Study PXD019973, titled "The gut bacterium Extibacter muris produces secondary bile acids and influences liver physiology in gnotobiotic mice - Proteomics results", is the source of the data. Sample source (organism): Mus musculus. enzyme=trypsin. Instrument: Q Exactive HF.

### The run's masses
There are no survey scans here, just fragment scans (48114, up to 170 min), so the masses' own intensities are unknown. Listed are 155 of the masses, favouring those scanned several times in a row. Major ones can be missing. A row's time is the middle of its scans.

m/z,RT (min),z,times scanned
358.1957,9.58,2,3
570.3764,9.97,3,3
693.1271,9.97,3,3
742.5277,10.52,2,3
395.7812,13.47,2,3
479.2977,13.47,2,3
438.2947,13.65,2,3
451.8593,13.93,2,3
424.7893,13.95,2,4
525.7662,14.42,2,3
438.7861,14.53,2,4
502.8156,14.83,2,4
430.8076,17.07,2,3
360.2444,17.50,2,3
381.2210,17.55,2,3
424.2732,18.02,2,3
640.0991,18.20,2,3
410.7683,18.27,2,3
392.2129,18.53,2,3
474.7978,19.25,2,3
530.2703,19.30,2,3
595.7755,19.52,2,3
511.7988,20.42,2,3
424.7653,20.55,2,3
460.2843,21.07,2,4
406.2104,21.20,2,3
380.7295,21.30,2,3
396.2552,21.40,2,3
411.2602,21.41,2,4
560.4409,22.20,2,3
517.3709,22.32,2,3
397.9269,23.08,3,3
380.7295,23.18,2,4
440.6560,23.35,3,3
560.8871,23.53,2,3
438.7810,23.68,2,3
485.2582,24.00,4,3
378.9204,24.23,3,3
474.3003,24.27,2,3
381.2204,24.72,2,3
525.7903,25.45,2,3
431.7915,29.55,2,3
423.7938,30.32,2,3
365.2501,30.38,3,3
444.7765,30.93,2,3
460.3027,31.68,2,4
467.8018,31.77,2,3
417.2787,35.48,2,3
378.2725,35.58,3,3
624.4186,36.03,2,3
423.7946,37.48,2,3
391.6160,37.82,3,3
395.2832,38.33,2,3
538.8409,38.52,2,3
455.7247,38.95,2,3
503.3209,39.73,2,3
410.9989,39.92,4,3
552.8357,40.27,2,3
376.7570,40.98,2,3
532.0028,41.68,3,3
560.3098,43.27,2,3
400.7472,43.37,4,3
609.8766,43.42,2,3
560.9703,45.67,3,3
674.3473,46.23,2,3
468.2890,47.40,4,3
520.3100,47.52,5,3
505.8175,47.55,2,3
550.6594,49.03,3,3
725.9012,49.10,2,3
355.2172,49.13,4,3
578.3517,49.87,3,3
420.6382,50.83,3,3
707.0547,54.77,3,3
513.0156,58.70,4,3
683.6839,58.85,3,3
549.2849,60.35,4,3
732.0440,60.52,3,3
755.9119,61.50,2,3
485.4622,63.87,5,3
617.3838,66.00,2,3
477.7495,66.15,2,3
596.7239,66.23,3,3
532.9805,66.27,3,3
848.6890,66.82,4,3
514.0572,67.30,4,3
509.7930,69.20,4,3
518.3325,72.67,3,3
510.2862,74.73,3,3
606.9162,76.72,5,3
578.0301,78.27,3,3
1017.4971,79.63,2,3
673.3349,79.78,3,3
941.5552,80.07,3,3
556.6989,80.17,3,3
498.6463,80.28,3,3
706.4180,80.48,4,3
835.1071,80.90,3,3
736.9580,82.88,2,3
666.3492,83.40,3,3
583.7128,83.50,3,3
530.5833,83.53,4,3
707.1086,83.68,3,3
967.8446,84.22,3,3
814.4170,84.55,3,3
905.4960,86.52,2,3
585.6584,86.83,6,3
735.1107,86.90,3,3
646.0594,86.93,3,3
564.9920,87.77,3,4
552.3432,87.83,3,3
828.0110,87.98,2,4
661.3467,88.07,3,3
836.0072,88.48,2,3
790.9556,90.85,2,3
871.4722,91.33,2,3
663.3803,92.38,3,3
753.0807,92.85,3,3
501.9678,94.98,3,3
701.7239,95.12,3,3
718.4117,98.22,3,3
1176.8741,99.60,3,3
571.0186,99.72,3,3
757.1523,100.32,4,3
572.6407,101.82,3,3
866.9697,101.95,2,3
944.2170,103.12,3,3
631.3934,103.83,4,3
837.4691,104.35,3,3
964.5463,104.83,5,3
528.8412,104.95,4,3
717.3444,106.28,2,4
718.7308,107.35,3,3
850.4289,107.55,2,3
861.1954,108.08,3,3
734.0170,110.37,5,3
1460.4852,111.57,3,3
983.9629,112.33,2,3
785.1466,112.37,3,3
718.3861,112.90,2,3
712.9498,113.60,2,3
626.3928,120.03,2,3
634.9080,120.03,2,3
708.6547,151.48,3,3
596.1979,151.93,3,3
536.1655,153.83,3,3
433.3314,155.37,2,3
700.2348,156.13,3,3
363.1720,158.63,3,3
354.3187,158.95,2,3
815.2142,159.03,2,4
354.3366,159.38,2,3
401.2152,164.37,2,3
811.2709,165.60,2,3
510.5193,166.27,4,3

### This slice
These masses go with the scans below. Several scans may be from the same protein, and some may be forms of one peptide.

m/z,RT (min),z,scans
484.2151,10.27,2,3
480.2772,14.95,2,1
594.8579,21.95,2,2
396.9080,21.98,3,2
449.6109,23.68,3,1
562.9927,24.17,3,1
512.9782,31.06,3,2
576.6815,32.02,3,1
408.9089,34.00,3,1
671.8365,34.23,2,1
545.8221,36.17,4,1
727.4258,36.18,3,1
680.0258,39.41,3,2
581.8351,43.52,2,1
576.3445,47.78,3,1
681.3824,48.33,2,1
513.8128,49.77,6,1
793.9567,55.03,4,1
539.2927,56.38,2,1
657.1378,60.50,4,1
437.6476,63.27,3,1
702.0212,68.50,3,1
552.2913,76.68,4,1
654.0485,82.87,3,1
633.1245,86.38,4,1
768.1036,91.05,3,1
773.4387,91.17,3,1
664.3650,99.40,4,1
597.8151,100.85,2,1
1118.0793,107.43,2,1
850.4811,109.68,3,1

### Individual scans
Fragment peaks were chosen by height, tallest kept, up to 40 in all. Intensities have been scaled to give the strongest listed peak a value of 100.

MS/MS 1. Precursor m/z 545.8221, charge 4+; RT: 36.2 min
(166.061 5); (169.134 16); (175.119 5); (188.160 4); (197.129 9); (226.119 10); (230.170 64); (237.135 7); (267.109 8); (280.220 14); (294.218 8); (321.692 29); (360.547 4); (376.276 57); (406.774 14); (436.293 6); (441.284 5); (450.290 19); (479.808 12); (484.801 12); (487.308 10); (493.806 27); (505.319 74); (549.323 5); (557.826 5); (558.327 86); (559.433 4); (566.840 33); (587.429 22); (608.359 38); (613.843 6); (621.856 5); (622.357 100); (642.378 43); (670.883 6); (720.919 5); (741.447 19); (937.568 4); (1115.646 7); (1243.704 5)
Annotation: int. PV-CO at 169.13, int. PV at 197.13, int. PQ at 226.12, whole tag at 230.17, int. VH at 237.14, int. HE at 267.11, b_1++ at 294.22, y_3++ at 321.69, y_1+ at 376.28, b_3++ at 406.77, b_4-H2O++ at 441.28, b_4++ at 450.29, b_5-H2O++ at 484.80, y_2-H2O+ at 487.31, b_5++ at 493.81, y_2+ at 505.32, b_6-H2O++ at 549.32, b_6++ at 558.33, a_1+ at 559.43, b_1+ at 587.43, b_7-NH3++ at 613.84, b_7++ at 622.36, y_3+ at 642.38, b_8++ at 670.88, y_4+ at 741.45, y_6+ at 937.57, b_6+ at 1115.65, b_7+ at 1243.70
Call: [+229.1629]-K[+229.1629]PQSSEQPVVHEK[+229.1629]
Confidence in the match: very strong

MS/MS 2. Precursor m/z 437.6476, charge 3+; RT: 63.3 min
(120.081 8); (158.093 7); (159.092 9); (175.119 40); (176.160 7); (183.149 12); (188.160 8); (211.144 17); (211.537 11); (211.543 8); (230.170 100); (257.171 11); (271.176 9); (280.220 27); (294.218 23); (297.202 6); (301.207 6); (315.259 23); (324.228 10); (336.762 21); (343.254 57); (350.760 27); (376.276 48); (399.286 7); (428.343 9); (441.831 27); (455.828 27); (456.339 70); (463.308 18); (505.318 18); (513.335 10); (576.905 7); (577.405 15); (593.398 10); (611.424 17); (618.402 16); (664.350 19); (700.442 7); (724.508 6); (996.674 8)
Annotation: y_1-NH3+ at 158.09, y_1+ at 175.12, whole tag at 230.17, y_2-NH3+ at 271.18, b_1++ at 294.22, int. IPI at 324.23, b_2++ at 350.76, b_3++ at 399.29, b_4++ at 455.83, y_5+ at 611.42, y_6+ at 724.51
Call: [+229.1629]-K[+229.1629]IPIIIR
Confidence in the match: very strong

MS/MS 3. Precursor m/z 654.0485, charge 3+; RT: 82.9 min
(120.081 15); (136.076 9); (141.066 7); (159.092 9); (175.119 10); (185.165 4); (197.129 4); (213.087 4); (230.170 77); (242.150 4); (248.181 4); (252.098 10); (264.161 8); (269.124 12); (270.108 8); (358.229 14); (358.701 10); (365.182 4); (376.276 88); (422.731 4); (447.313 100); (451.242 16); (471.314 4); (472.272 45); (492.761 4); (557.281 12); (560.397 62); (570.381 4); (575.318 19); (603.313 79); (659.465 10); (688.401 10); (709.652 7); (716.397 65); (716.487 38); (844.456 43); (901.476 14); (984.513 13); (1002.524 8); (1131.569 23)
Annotation: whole tag at 230.17, int. LQ at 242.15, b_1+ at 358.23, y_1+ at 376.28, y_2+ at 447.31, b_2+ at 472.27, y_3+ at 560.40, a_3+ at 575.32, b_3+ at 603.31, y_4+ at 659.47, a_4+ at 688.40, b_4+ at 716.40, y_5+ at 716.49, b_5+ at 844.46, b_6+ at 901.48, b_7-H2O+ at 984.51, b_7+ at 1002.52, b_8+ at 1131.57
Call: [+229.1629]-QNMLQGTEIGVLAK[+229.1629]
Confidence in the match: very strong

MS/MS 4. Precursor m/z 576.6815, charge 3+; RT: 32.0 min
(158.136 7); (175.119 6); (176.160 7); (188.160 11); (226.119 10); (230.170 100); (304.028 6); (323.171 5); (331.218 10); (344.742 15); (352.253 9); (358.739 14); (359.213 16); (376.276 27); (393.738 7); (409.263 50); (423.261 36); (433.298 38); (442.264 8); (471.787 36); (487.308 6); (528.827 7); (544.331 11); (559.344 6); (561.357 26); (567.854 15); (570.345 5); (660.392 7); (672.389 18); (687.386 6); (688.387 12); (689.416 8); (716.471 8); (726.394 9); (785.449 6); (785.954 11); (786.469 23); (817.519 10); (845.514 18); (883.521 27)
Annotation: int. PQ at 226.12, whole tag at 230.17, int. PPQ at 323.17, a_1+ at 331.22, b_2++ at 358.74, b_1+ at 359.21, y_1+ at 376.28, y_5++ at 393.74, b_3++ at 423.26, y_2+ at 433.30, y_6++ at 442.26, b_4++ at 471.79, int. K[+229.1629]E at 487.31, y_3-NH3+ at 544.33, y_3+ at 561.36, y_4-NH3+ at 672.39, y_4+ at 689.42, b_2+ at 716.47, y_5+ at 786.47, a_3+ at 817.52, b_3+ at 845.51, y_6+ at 883.52
Call: [+229.1629]-EK[+229.1629]EPPQQGK[+229.1629]
Confidence in the match: very strong

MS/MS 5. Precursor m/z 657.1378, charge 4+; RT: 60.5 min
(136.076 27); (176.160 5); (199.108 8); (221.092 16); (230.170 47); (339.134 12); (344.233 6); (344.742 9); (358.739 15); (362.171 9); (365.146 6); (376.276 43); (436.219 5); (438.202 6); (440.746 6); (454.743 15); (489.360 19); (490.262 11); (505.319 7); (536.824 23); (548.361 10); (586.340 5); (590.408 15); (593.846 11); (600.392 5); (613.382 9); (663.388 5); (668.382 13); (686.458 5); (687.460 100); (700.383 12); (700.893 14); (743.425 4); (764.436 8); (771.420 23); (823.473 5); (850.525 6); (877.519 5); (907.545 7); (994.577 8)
Annotation: Y immonium at 136.08, whole tag at 230.17, b_2++ at 358.74, y_1+ at 376.28, y_2+ at 505.32, b_5++ at 536.82, b_6++ at 593.85, y_6++ at 613.38, y_3+ at 668.38, b_8++ at 700.89
Call: [+229.1629]-K[+229.1629]ELQDNVDVTK[+229.1629]YEK[+229.1629]
Confidence in the match: very strong

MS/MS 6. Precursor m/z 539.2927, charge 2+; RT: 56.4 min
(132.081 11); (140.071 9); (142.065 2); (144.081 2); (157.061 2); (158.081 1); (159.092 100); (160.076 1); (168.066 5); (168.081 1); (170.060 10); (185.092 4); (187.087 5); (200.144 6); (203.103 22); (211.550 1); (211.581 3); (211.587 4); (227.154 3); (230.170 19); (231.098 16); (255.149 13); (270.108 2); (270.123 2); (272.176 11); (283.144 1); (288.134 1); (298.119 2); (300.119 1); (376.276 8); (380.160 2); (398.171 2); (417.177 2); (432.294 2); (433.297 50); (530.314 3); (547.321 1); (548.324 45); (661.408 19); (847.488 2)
Annotation: W immonium at 159.09, a_2+ at 203.10, whole tag at 230.17, b_2+ at 231.10, y_1+ at 376.28, b_3+ at 417.18, y_2+ at 433.30, y_3-H2O+ at 530.31, y_3+ at 548.32, y_4+ at 661.41, y_5+ at 847.49
Call: TEWLDGK[+229.1629]
Confidence in the match: very strong

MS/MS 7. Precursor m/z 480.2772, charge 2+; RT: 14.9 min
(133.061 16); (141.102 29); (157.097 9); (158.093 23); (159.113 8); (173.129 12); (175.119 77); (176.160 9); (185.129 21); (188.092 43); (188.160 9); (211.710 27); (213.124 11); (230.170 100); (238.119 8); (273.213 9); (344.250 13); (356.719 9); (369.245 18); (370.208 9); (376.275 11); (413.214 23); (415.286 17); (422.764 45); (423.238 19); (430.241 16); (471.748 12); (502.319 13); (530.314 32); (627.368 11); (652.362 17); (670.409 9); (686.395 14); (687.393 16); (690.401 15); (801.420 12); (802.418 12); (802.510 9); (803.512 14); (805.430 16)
Annotation: y_1-NH3+ at 158.09, y_1+ at 175.12, whole tag at 230.17, y_4-NH3+ at 413.21, y_6++ at 422.76, y_4+ at 430.24, a_3+ at 502.32, b_3+ at 530.31, b_4+ at 627.37
Call: DGK[+229.1629]PSAR
Confidence in the match: strong

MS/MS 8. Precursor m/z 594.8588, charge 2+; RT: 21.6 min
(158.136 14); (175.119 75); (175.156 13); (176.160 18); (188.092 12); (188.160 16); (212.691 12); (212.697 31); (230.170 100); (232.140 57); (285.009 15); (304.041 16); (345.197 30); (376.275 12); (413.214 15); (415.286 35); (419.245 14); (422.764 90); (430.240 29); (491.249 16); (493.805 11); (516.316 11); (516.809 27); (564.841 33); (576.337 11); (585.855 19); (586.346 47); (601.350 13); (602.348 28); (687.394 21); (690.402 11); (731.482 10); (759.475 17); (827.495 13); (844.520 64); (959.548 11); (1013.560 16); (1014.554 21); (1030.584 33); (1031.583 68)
Annotation: y_1+ at 175.12, whole tag at 230.17, b_1+ at 345.20, y_4-NH3+ at 413.21, y_6++ at 422.76, y_4+ at 430.24, parent-H2O++ at 585.86, parent-NH3++ at 586.35, a_3+ at 731.48, b_3+ at 759.48, y_6-NH3+ at 827.50, y_6+ at 844.52
Call: [+229.1629]-DGK[+229.1629]PSAR
Confidence in the match: weak

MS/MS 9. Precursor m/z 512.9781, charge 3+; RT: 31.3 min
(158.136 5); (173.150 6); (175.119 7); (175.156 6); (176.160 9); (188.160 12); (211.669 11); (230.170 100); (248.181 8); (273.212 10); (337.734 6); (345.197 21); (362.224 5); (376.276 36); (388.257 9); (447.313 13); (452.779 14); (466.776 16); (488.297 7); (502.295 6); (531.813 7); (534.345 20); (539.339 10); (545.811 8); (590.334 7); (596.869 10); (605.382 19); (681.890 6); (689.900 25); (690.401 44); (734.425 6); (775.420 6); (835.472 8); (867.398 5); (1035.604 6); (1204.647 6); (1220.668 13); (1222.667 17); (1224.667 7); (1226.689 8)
Annotation: whole tag at 230.17, b_1+ at 345.20, y_1+ at 376.28, y_2+ at 447.31, b_4++ at 466.78, b_5++ at 502.30, y_3+ at 534.35, b_6++ at 545.81, y_7++ at 596.87, y_4+ at 605.38, y_5+ at 734.43, y_6+ at 835.47
Call: [+229.1629]-DK[+229.1629]TEASAK[+229.1629]
Confidence in the match: very strong

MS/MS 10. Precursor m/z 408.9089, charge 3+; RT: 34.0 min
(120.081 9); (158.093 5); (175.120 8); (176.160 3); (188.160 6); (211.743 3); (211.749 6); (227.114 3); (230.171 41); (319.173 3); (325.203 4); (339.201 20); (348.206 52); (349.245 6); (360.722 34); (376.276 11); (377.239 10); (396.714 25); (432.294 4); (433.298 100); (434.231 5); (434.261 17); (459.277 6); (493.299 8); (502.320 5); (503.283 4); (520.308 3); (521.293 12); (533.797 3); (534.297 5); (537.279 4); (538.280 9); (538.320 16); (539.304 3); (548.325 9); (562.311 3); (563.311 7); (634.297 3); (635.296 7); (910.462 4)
Annotation: F immonium at 120.08, whole tag at 230.17, b_4++ at 339.20, a_1+ at 349.25, y_1+ at 376.28, b_1+ at 377.24, b_5++ at 396.71, y_2+ at 433.30, b_2+ at 434.26, a_3+ at 493.30, b_3-H2O+ at 503.28, b_3+ at 521.29, y_3+ at 548.33
Call: [+229.1629]-FGSRN[+0.9840]GK[+229.1629]
Confidence in the match: very strong

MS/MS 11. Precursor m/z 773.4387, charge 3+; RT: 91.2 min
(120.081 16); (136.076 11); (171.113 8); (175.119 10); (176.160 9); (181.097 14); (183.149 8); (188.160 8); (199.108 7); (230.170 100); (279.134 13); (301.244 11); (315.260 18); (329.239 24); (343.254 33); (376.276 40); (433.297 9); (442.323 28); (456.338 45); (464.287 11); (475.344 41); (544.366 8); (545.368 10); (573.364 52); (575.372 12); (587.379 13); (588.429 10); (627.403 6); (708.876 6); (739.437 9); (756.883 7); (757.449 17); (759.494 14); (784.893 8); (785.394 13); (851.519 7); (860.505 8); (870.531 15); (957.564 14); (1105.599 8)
Annotation: int. PT-CO at 171.11, int. PT-H2O at 181.10, int. PT at 199.11, whole tag at 230.17, a_1+ at 301.24, b_1+ at 329.24, y_1+ at 376.28, b_2+ at 442.32, y_2+ at 475.34, a_3+ at 545.37, b_3+ at 573.36, y_3+ at 588.43, b_5-H2O+ at 739.44, b_5+ at 757.45, y_5+ at 759.49, b_6+ at 870.53, b_7+ at 957.56
Call: [+229.1629]-VLMPSLSPTM[+15.9949]EQGNIVK[+229.1629]
Confidence in the match: strong

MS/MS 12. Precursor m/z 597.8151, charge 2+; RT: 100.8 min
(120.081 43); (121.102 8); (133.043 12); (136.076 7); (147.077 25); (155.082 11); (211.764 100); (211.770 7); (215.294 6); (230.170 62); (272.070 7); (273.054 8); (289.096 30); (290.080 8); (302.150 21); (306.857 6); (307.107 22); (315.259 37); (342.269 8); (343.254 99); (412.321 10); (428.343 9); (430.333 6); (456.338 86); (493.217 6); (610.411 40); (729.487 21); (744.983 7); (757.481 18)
Annotation: F immonium at 120.08, C(cam) immonium at 133.04, y_1+ at 147.08, int. PG at 155.08, whole tag at 230.17, y_2-H2O+ at 289.10, y_2-NH3+ at 290.08, int. PGF at 302.15, y_2+ at 307.11, a_1+ at 315.26, b_1+ at 343.25, a_2+ at 428.34, b_2+ at 456.34, b_4+ at 610.41, a_5+ at 729.49, b_5+ at 757.48
Call: [+229.1629]-IIPGFMC[+57.0215]Q
Confidence in the match: very strong

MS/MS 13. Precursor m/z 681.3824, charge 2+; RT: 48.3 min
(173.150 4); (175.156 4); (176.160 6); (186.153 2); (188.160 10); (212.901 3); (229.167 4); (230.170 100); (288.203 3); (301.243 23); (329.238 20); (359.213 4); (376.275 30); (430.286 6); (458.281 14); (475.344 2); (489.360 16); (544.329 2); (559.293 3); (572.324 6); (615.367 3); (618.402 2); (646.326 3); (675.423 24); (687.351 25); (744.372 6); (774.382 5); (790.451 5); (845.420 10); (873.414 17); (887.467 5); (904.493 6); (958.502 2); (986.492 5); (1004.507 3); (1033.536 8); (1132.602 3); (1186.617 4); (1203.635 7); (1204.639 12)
Annotation: whole tag at 230.17, a_1+ at 301.24, b_1+ at 329.24, y_1+ at 376.28, a_2+ at 430.29, b_2+ at 458.28, y_2+ at 489.36, a_3+ at 544.33, b_3+ at 572.32, y_3+ at 618.40, y_4+ at 675.42, b_4+ at 687.35, b_5+ at 744.37, y_5+ at 790.45, a_6+ at 845.42, b_6+ at 873.41, y_6-NH3+ at 887.47, y_6+ at 904.49, a_7+ at 958.50, b_7+ at 986.49, y_7+ at 1033.54
Call: [+229.1629]-VENDGELK[+229.1629]
Confidence in the match: strong

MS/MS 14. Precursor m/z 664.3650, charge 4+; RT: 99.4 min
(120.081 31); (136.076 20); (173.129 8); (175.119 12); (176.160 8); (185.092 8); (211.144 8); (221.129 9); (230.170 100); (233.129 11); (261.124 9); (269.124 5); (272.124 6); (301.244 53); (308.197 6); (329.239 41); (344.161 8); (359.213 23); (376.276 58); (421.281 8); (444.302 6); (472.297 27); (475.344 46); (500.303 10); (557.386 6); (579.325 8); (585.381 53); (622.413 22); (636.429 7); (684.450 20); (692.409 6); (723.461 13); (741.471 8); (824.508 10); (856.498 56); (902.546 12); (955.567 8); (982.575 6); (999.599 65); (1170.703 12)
Annotation: F immonium at 120.08, Y immonium at 136.08, whole tag at 230.17, int. PY-CO at 233.13, int. PY at 261.12, int. VGD at 272.12, b_1+ at 359.21, y_1+ at 376.28, a_2+ at 444.30, b_2+ at 472.30, y_2+ at 475.34, a_3+ at 557.39, b_3+ at 585.38, y_3+ at 622.41, b_4+ at 684.45, y_4+ at 723.46, b_5+ at 741.47, y_5+ at 824.51, b_6+ at 856.50, b_7+ at 955.57
Call: [+229.1629]-EILVGDVGQTVDDPYTTFVK[+229.1629]
Confidence in the match: very strong
Likely co-fragmented peptide: [+229.1629]-VPPLIASFVR (2+), giving y_1+ at 175.12, y_5+ at 579.33, b_4+ at 636.43, y_6+ at 692.41, y_8+ at 902.55, y_9+ at 999.60

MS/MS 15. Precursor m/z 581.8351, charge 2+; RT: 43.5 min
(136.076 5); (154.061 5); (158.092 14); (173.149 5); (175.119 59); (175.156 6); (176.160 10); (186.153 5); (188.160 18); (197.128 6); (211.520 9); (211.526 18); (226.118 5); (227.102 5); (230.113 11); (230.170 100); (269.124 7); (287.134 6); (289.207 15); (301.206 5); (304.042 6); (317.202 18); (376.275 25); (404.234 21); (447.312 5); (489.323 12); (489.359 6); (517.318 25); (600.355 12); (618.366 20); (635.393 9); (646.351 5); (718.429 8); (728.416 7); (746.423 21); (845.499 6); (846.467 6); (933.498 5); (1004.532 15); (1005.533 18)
Annotation: y_1-NH3+ at 158.09, y_1+ at 175.12, int. TQ at 230.11, whole tag at 230.17, y_2-NH3+ at 287.13, a_1+ at 289.21, b_1+ at 317.20, b_2+ at 404.23, a_3+ at 489.32, b_3+ at 517.32, b_4-H2O+ at 600.36, b_4+ at 618.37, y_5+ at 646.35, a_5+ at 718.43, b_5-H2O+ at 728.42, b_5+ at 746.42, y_7+ at 846.47
Call: [+229.1629]-SSITQIER
Confidence in the match: very strong

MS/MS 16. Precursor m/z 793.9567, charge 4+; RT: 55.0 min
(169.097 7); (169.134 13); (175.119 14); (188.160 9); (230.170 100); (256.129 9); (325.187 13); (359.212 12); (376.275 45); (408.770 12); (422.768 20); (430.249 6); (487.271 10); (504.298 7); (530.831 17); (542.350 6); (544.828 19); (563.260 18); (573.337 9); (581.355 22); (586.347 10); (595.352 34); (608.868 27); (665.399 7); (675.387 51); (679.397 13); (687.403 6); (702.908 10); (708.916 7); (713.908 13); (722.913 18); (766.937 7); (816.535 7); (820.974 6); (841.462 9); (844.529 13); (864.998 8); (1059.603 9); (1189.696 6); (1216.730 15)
Annotation: int. PA at 169.10, whole tag at 230.17, int. PAS at 256.13, int. PVQ at 325.19, b_1+ at 359.21, y_1+ at 376.28, b_3++ at 422.77, b_2+ at 487.27, int. PSK[+229.1629] at 542.35, b_5++ at 544.83, b_6-H2O++ at 586.35, b_6++ at 595.35, y_7++ at 608.87, y_4+ at 675.39, b_8++ at 679.40, y_9++ at 702.91, b_9-H2O++ at 713.91, b_9++ at 722.91, y_10++ at 766.94, a_3+ at 816.54, b_11++ at 820.97, int. PSK[+229.1629]PSD at 841.46, b_3+ at 844.53, y_12++ at 865.00, b_6+ at 1189.70, y_7+ at 1216.73
Call: [+229.1629]-EQK[+229.1629]PFTPASPVQSTPSK[+229.1629]PSDK[+229.1629]
Confidence in the match: very strong

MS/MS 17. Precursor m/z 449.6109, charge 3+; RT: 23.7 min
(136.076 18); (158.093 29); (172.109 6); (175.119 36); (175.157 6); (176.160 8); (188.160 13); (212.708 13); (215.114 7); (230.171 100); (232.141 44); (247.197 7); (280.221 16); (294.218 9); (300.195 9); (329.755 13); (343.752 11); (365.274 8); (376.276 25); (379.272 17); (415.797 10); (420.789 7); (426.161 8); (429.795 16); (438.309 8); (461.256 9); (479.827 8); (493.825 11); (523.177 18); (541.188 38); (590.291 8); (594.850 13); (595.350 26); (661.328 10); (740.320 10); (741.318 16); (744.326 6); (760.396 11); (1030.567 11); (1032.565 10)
Annotation: y_1-NH3+ at 158.09, y_1+ at 175.12, y_2-NH3+ at 215.11, whole tag at 230.17, y_2+ at 232.14, b_1++ at 294.22, b_2++ at 343.75, b_3++ at 379.27, b_4-H2O++ at 420.79, b_4++ at 429.80, b_5++ at 493.83, y_5+ at 590.29, y_6+ at 661.33, y_7+ at 760.40
Call: [+229.1629]-K[+229.1629]VATQEGR
Confidence in the match: very strong

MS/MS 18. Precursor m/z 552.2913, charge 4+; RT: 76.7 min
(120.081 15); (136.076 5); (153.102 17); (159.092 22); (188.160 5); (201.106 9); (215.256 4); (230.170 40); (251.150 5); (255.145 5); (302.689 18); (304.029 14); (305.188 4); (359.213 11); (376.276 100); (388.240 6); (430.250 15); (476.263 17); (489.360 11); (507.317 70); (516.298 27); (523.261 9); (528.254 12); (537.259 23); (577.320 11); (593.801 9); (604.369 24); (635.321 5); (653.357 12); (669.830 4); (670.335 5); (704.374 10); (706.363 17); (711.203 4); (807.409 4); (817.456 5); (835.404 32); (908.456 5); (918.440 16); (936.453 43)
Annotation: F immonium at 120.08, whole tag at 230.17, int. HL at 251.15, y_3++ at 302.69, b_1+ at 359.21, y_1+ at 376.28, b_2+ at 430.25, y_2+ at 507.32, b_7-H2O++ at 528.25, b_7++ at 537.26, b_3+ at 577.32, b_8++ at 593.80, y_3+ at 604.37, b_9-H2O++ at 635.32, b_4+ at 706.36, a_5+ at 807.41, b_5+ at 835.40, a_6+ at 908.46, b_6-H2O+ at 918.44, b_6+ at 936.45
Call: [+229.1629]-EAFEETHLTSLDPMK[+229.1629]
Confidence in the match: very strong

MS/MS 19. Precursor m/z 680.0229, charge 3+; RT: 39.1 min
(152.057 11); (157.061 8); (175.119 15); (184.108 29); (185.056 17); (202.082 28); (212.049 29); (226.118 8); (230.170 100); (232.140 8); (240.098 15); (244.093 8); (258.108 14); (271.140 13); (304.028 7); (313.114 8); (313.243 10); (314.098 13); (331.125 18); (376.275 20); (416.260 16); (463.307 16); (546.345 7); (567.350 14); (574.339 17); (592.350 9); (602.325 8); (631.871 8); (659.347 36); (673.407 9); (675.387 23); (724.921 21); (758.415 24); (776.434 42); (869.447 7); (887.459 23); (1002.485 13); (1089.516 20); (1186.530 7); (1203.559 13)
Annotation: b_2-NH3+ at 185.06, b_2+ at 202.08, whole tag at 230.17, b_3-H2O+ at 313.11, b_3-NH3+ at 314.10, b_3+ at 331.13, y_1+ at 376.28, y_2+ at 463.31, y_6++ at 567.35, y_3-H2O+ at 574.34, y_3+ at 592.35, y_7++ at 631.87, int. VSEK[+229.1629] at 673.41, y_8++ at 675.39, y_9++ at 724.92, y_5+ at 776.43
Call: SNEQMVSEK[+229.1629]PSESK[+229.1629]
Confidence in the match: very strong

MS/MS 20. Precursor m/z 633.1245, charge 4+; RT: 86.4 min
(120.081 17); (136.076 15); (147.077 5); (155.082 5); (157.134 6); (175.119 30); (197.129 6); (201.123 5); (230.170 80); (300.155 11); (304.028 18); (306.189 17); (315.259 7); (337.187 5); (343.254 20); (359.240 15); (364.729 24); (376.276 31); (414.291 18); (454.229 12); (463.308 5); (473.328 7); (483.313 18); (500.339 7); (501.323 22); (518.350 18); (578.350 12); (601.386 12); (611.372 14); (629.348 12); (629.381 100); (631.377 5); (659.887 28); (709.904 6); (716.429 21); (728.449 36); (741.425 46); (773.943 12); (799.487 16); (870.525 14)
Annotation: Y immonium at 136.08, int. PG at 155.08, y_1+ at 175.12, whole tag at 230.17, int. ALD at 300.16, a_1+ at 315.26, b_1+ at 343.25, y_3+ at 359.24, b_2+ at 414.29, int. PGVEA at 454.23, a_3+ at 473.33, b_3-H2O+ at 483.31, b_3+ at 501.32, int. GYK[+229.1629] at 578.35, a_4+ at 601.39, b_4-H2O+ at 611.37, b_4+ at 629.38, y_9++ at 631.38, y_10++ at 659.89, y_11++ at 716.43, b_5+ at 728.45, y_7+ at 741.43, y_12++ at 773.94, b_6+ at 799.49, b_7+ at 870.53
Call: [+229.1629]-IASQVAALDLGYK[+229.1629]PGVEAIR
Confidence in the match: very strong

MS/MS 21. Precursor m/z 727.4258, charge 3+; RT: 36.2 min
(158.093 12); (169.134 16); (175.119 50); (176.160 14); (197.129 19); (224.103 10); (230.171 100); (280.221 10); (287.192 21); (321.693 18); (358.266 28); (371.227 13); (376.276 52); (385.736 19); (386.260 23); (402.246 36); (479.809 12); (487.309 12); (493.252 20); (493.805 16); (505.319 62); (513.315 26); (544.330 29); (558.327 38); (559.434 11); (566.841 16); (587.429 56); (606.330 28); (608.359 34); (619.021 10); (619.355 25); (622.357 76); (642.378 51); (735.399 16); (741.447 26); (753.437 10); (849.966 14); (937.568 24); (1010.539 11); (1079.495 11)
The same neutral mass as scan 1, in a different charge state and at about the same time. Recurring here: scan 1's b_6++, b_7++, y_1+, y_2+, y_3+, y_3++, y_4+ and y_6+.
Annotation: int. PV-CO at 169.13, int. PV at 197.13, whole tag at 230.17, y_3++ at 321.69, y_1-H2O+ at 358.27, y_4++ at 371.23, y_1+ at 376.28, y_2-H2O+ at 487.31, b_5++ at 493.81, y_2+ at 505.32, b_6++ at 558.33, a_1+ at 559.43, b_1+ at 587.43, b_7++ at 622.36, y_3+ at 642.38, y_4+ at 741.45, y_6+ at 937.57
Call: [+229.1629]-K[+229.1629]PQSSEQPVVHEK[+229.1629]
Confidence in the match: very strong

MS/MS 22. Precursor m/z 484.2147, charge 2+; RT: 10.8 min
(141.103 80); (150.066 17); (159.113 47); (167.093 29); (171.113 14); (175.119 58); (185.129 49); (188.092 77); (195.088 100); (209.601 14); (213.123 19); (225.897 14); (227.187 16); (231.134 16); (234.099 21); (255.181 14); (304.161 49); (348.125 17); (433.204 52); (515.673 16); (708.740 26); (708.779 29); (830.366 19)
Annotation: none made
Call: unknown

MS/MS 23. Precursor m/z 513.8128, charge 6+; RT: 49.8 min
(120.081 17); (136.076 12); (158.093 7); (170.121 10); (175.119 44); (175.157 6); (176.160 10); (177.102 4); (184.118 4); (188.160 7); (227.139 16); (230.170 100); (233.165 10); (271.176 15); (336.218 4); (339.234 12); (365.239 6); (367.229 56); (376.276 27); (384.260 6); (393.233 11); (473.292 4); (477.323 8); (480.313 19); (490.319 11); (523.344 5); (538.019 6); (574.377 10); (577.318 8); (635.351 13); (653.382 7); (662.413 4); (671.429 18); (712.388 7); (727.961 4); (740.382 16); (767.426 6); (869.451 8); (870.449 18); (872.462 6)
Annotation: b_1++ at 184.12, whole tag at 230.17, y_4++ at 336.22, a_1+ at 339.23, b_1+ at 367.23, y_1+ at 376.28, y_2+ at 477.32, b_2+ at 480.31, y_8+++ at 538.02, y_3+ at 574.38, y_4+ at 671.43
Call: [+229.1629]-HLLDNDGK[+229.1629]DK[+229.1629]PEK[+229.1629]PPTK[+229.1629]
Confidence in the match: strong

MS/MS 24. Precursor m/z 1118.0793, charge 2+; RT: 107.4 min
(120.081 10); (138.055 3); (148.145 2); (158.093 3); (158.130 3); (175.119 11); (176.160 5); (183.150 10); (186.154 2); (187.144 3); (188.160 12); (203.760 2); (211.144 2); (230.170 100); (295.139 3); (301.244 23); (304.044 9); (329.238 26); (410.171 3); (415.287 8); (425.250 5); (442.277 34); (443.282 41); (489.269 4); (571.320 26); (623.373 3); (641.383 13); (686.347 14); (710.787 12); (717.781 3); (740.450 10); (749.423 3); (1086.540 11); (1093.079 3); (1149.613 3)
Annotation: F immonium at 120.08, y_1-NH3+ at 158.09, y_1+ at 175.12, int. PL-CO at 183.15, int. PL at 211.14, whole tag at 230.17, a_1+ at 301.24, b_1+ at 329.24, int. FFD at 410.17, a_2+ at 415.29, y_4-NH3+ at 425.25, y_4+ at 442.28, b_2+ at 443.28, y_5+ at 571.32, b_4-H2O+ at 623.37, b_4+ at 641.38, y_6+ at 686.35, b_5+ at 740.45, y_10+ at 1086.54, b_8+ at 1149.61
Call: [+229.1629]-VNPTVFFDITADDEPLGR
Confidence in the match: very strong

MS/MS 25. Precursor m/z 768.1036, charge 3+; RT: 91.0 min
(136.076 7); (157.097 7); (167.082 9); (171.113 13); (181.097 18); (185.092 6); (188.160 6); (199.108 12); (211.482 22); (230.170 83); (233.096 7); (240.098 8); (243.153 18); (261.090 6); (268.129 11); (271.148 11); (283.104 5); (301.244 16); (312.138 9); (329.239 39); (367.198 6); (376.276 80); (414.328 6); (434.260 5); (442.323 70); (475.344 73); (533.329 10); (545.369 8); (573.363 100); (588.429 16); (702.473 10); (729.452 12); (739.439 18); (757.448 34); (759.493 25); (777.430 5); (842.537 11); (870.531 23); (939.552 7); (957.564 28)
Compared with scan 11, this peptide measures about 16.01 Da lighter. The peaks in common include scan 11's b_3+, b_5+, b_6+, b_7+, y_1+, y_2+, y_3+ and y_5+.
Annotation: int. PS-CO at 157.10, int. PS-H2O at 167.08, int. PT-CO at 171.11, int. PT-H2O at 181.10, int. PS at 185.09, int. PT at 199.11, whole tag at 230.17, int. TM at 233.10, int. ME at 261.09, a_1+ at 301.24, b_1+ at 329.24, y_1+ at 376.28, a_2+ at 414.33, b_2+ at 442.32, y_2+ at 475.34, a_3+ at 545.37, b_3+ at 573.36, y_3+ at 588.43, y_4+ at 702.47, a_5+ at 729.45, b_5-H2O+ at 739.44, b_5+ at 757.45, y_5+ at 759.49, a_6+ at 842.54, b_6+ at 870.53, b_7-H2O+ at 939.55, b_7+ at 957.56
Call: [+229.1629]-VLMPSLSPTMEQGNIVK[+229.1629]
Confidence in the match: very strong

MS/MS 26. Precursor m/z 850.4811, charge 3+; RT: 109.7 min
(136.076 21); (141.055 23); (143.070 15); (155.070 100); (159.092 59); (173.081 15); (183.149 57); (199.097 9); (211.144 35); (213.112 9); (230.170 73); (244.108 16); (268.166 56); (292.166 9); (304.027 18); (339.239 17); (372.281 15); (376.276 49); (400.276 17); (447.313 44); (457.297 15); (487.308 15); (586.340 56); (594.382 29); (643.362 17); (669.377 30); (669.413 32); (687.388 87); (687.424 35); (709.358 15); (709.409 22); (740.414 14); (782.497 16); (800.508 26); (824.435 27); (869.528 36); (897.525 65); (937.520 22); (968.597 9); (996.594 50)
Annotation: Y immonium at 136.08, int. PI-CO at 183.15, int. PI at 211.14, whole tag at 230.17, int. PLG at 268.17, a_2+ at 372.28, y_1+ at 376.28, b_2+ at 400.28, y_2+ at 447.31, b_3+ at 457.30, b_4+ at 586.34, y_3+ at 594.38, b_5-H2O+ at 669.38, b_5+ at 687.39, y_4+ at 709.41, y_5+ at 824.44, a_7+ at 869.53, b_7+ at 897.53, y_6+ at 937.52, a_8+ at 968.60, b_8+ at 996.59
Call: [+229.1629]-GIGETPIVPLGVSYIDDFAK[+229.1629]
Confidence in the match: very strong

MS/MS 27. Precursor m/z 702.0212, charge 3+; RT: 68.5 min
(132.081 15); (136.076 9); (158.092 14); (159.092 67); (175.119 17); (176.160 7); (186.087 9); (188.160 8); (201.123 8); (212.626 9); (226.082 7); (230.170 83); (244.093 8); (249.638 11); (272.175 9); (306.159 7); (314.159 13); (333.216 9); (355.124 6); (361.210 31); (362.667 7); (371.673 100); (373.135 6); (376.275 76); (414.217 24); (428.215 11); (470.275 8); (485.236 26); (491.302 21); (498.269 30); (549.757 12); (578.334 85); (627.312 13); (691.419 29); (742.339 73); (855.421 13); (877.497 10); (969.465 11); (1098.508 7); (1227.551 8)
Annotation: W immonium at 159.09, int. IS at 201.12, int. NE-H2O at 226.08, whole tag at 230.17, int. NE at 244.09, b_2++ at 249.64, b_3++ at 314.16, a_1+ at 333.22, int. NEE-H2O at 355.12, b_1+ at 361.21, b_4-H2O++ at 362.67, b_4++ at 371.67, int. NEE at 373.14, y_1+ at 376.28, b_5++ at 428.22, a_2+ at 470.28, b_6++ at 485.24, y_2+ at 491.30, b_2+ at 498.27, b_7++ at 549.76, y_3+ at 578.33, b_3+ at 627.31, y_4+ at 691.42, b_4+ at 742.34, b_5+ at 855.42, y_5+ at 877.50, b_6+ at 969.47, b_7+ at 1098.51, b_8+ at 1227.55
Call: [+229.1629]-MHEDINEEWISDK[+229.1629]
Confidence in the match: very strong

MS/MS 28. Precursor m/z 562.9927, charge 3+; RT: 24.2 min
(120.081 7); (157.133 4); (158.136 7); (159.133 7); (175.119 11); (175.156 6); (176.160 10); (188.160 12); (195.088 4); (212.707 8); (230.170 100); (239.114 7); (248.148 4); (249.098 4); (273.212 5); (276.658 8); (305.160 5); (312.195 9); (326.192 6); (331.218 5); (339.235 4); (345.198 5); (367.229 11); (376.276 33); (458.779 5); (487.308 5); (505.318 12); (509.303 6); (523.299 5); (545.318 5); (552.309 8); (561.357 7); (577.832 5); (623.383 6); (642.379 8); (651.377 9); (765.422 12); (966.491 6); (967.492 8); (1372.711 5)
Annotation: whole tag at 230.17, a_1+ at 273.21, y_1+ at 376.28, b_4++ at 458.78, y_2-H2O+ at 487.31, y_2+ at 505.32, b_5++ at 523.30, y_3+ at 642.38
Call: [+229.1629]-AK[+229.1629]EEEHEK[+229.1629]
Confidence in the match: very strong

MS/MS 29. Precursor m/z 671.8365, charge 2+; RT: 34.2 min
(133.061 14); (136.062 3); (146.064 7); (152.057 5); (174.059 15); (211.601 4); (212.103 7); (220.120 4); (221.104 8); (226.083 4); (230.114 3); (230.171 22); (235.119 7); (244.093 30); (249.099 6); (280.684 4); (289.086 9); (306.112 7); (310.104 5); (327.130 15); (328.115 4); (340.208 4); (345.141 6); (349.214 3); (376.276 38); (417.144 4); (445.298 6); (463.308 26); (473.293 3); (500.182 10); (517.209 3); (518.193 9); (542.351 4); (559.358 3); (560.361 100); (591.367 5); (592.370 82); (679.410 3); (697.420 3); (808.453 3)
Annotation: a_1+ at 146.06, b_1+ at 174.06, int. QT-H2O at 212.10, int. QT at 230.11, whole tag at 230.17, int. HP at 235.12, int. DQ at 244.09, b_2+ at 289.09, int. DQT-H2O at 327.13, y_4-H2O++ at 340.21, int. DQT at 345.14, y_4++ at 349.21, y_1+ at 376.28, b_3+ at 417.14, y_2-H2O+ at 445.30, y_2+ at 463.31, b_4-H2O+ at 500.18, b_4+ at 518.19, y_3-H2O+ at 542.35, y_3+ at 560.36, y_4-H2O+ at 679.41, y_4+ at 697.42, y_5-NH3+ at 808.45
Call: [+42.0106]-MDQTQHPSK[+229.1629]
Confidence in the match: very strong

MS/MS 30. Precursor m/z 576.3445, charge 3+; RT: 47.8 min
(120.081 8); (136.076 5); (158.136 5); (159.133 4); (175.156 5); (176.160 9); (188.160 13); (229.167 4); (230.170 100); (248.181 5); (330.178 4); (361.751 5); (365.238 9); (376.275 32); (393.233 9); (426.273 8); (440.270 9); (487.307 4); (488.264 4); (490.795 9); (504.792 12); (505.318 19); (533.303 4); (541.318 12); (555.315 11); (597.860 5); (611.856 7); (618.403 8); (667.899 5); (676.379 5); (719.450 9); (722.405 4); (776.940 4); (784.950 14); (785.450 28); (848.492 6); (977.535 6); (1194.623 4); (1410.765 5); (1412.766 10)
Annotation: Y immonium at 136.08, whole tag at 230.17, a_1+ at 365.24, y_1+ at 376.28, b_1+ at 393.23, b_3++ at 440.27, y_2-H2O+ at 487.31, b_4++ at 504.79, y_2+ at 505.32, b_5++ at 555.32, b_6++ at 611.86, y_3+ at 618.40, y_7++ at 667.90, b_7++ at 676.38, y_4+ at 719.45, y_5+ at 848.49, y_6+ at 977.54
Call: [+229.1629]-YK[+229.1629]EETIEK[+229.1629]
Confidence in the match: very strong

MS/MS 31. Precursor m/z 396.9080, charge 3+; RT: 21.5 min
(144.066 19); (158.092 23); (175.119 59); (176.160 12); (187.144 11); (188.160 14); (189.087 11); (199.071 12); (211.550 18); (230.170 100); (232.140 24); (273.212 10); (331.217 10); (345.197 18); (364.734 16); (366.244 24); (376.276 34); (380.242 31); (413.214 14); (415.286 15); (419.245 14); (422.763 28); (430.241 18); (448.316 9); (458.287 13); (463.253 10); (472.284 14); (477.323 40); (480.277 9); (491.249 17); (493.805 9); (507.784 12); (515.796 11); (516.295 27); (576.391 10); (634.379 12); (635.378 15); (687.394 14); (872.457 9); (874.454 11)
Relative to scan 7, this peptide measures about 229.16 Da heavier. Recurring here: scan 7's y_1+, y_4+ and y_6++.
Annotation: y_1-NH3+ at 158.09, y_1+ at 175.12, whole tag at 230.17, b_1+ at 345.20, b_3++ at 380.24, y_4-NH3+ at 413.21, y_6++ at 422.76, y_4+ at 430.24, b_5++ at 472.28
Call: [+229.1629]-DGK[+229.1629]PSAR
Confidence in the match: strong

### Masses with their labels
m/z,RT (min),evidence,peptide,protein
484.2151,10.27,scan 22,unknown,-
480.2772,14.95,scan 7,DGK[+229.1629]PSAR,Pnpo
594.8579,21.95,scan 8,[+229.1629]-DGK[+229.1629]PSAR (only a guess),"Pnpo, if the peptide is right"
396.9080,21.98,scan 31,[+229.1629]-DGK[+229.1629]PSAR,Pnpo
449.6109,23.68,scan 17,[+229.1629]-K[+229.1629]VATQEGR,Slco1a1
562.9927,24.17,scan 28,[+229.1629]-AK[+229.1629]EEEHEK[+229.1629],Cast
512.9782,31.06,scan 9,[+229.1629]-DK[+229.1629]TEASAK[+229.1629],Atxn2
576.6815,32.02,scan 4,[+229.1629]-EK[+229.1629]EPPQQGK[+229.1629],Abcf1
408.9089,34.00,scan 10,[+229.1629]-FGSRN[+0.9840]GK[+229.1629],Ppia
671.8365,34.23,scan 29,[+42.0106]-MDQTQHPSK[+229.1629],Slco1b2
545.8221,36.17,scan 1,[+229.1629]-K[+229.1629]PQSSEQPVVHEK[+229.1629],Cast
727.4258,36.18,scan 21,[+229.1629]-K[+229.1629]PQSSEQPVVHEK[+229.1629],Cast
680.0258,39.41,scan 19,SNEQMVSEK[+229.1629]PSESK[+229.1629],Cast
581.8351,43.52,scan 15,[+229.1629]-SSITQIER,Slco1b2
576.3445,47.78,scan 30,[+229.1629]-YK[+229.1629]EETIEK[+229.1629],Rpl26
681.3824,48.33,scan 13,[+229.1629]-VENDGELK[+229.1629],Slco1a1 (or a close relative)
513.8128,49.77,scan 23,[+229.1629]-HLLDNDGK[+229.1629]DK[+229.1629]PEK[+229.1629]PPTK[+229.1629],Cast
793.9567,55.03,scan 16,[+229.1629]-EQK[+229.1629]PFTPASPVQSTPSK[+229.1629]PSDK[+229.1629],Cast
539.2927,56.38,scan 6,TEWLDGK[+229.1629],Ppia
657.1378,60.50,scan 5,[+229.1629]-K[+229.1629]ELQDNVDVTK[+229.1629]YEK[+229.1629],Slco1a1
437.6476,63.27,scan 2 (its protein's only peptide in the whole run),[+229.1629]-K[+229.1629]IPIIIR,Polr2f (rests on one peptide)
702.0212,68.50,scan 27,[+229.1629]-MHEDINEEWISDK[+229.1629],Ndufs1
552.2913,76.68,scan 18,[+229.1629]-EAFEETHLTSLDPMK[+229.1629],Pnpo
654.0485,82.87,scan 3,[+229.1629]-QNMLQGTEIGVLAK[+229.1629],Ak3
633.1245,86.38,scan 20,[+229.1629]-IASQVAALDLGYK[+229.1629]PGVEAIR,Ndufs1
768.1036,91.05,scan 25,[+229.1629]-VLMPSLSPTMEQGNIVK[+229.1629],Pdhx
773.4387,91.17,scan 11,[+229.1629]-VLMPSLSPTM[+15.9949]EQGNIVK[+229.1629],Pdhx
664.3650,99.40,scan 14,[+229.1629]-EILVGDVGQTVDDPYTTFVK[+229.1629],Cfl1
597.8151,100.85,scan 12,[+229.1629]-IIPGFMC[+57.0215]Q,Ppia
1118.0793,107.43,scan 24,[+229.1629]-VNPTVFFDITADDEPLGR,Ppia
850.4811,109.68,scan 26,[+229.1629]-GIGETPIVPLGVSYIDDFAK[+229.1629],Slco1b2

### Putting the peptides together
- Scans 1, 16, 19, 21, 23 and 28: 5 peptides of Calpastatin (Cast, P51125). These scans cover residues 117-129, 165-178, 211-231, 540-547 and 698-714 of its 788 residues.
- Scans 5, 13 and 17: 3 peptides of Solute carrier organic anion transporter family member 1A1 (Slco1a1, Q9QXZ6). These scans cover residues 7-14, 273-286 and 660-667 of its 670 residues. 1 of the peptides could also come from a close relative.
- Scans 6, 10, 12 and 24: 4 peptides of Peptidyl-prolyl cis-trans isomerase A (Ppia, P17742). These scans cover residues 2-19, 56-63, 119-125 and 145-151 of its 164 residues.
- Scans 7, 18 and 31: 2 peptides of Pyridoxine-5'-phosphate oxidase (Pnpo, Q91XF0). These scans cover residues 46-60 and 89-95 of its 261 residues. Scan 8 may belong here too.
- Scans 15, 26 and 29: 3 peptides of Solute carrier organic anion transporter family member 1B2 (Slco1b2, Q9JJL3). These scans cover residues 1-9, 48-55 and 177-196 of its 689 residues.
- Scans 20 and 27: 2 peptides of NADH-ubiquinone oxidoreductase 75 kDa subunit, mitochondrial (Ndufs1, Q91VD9). These scans cover residues 277-289 and 519-538 of its 727 residues.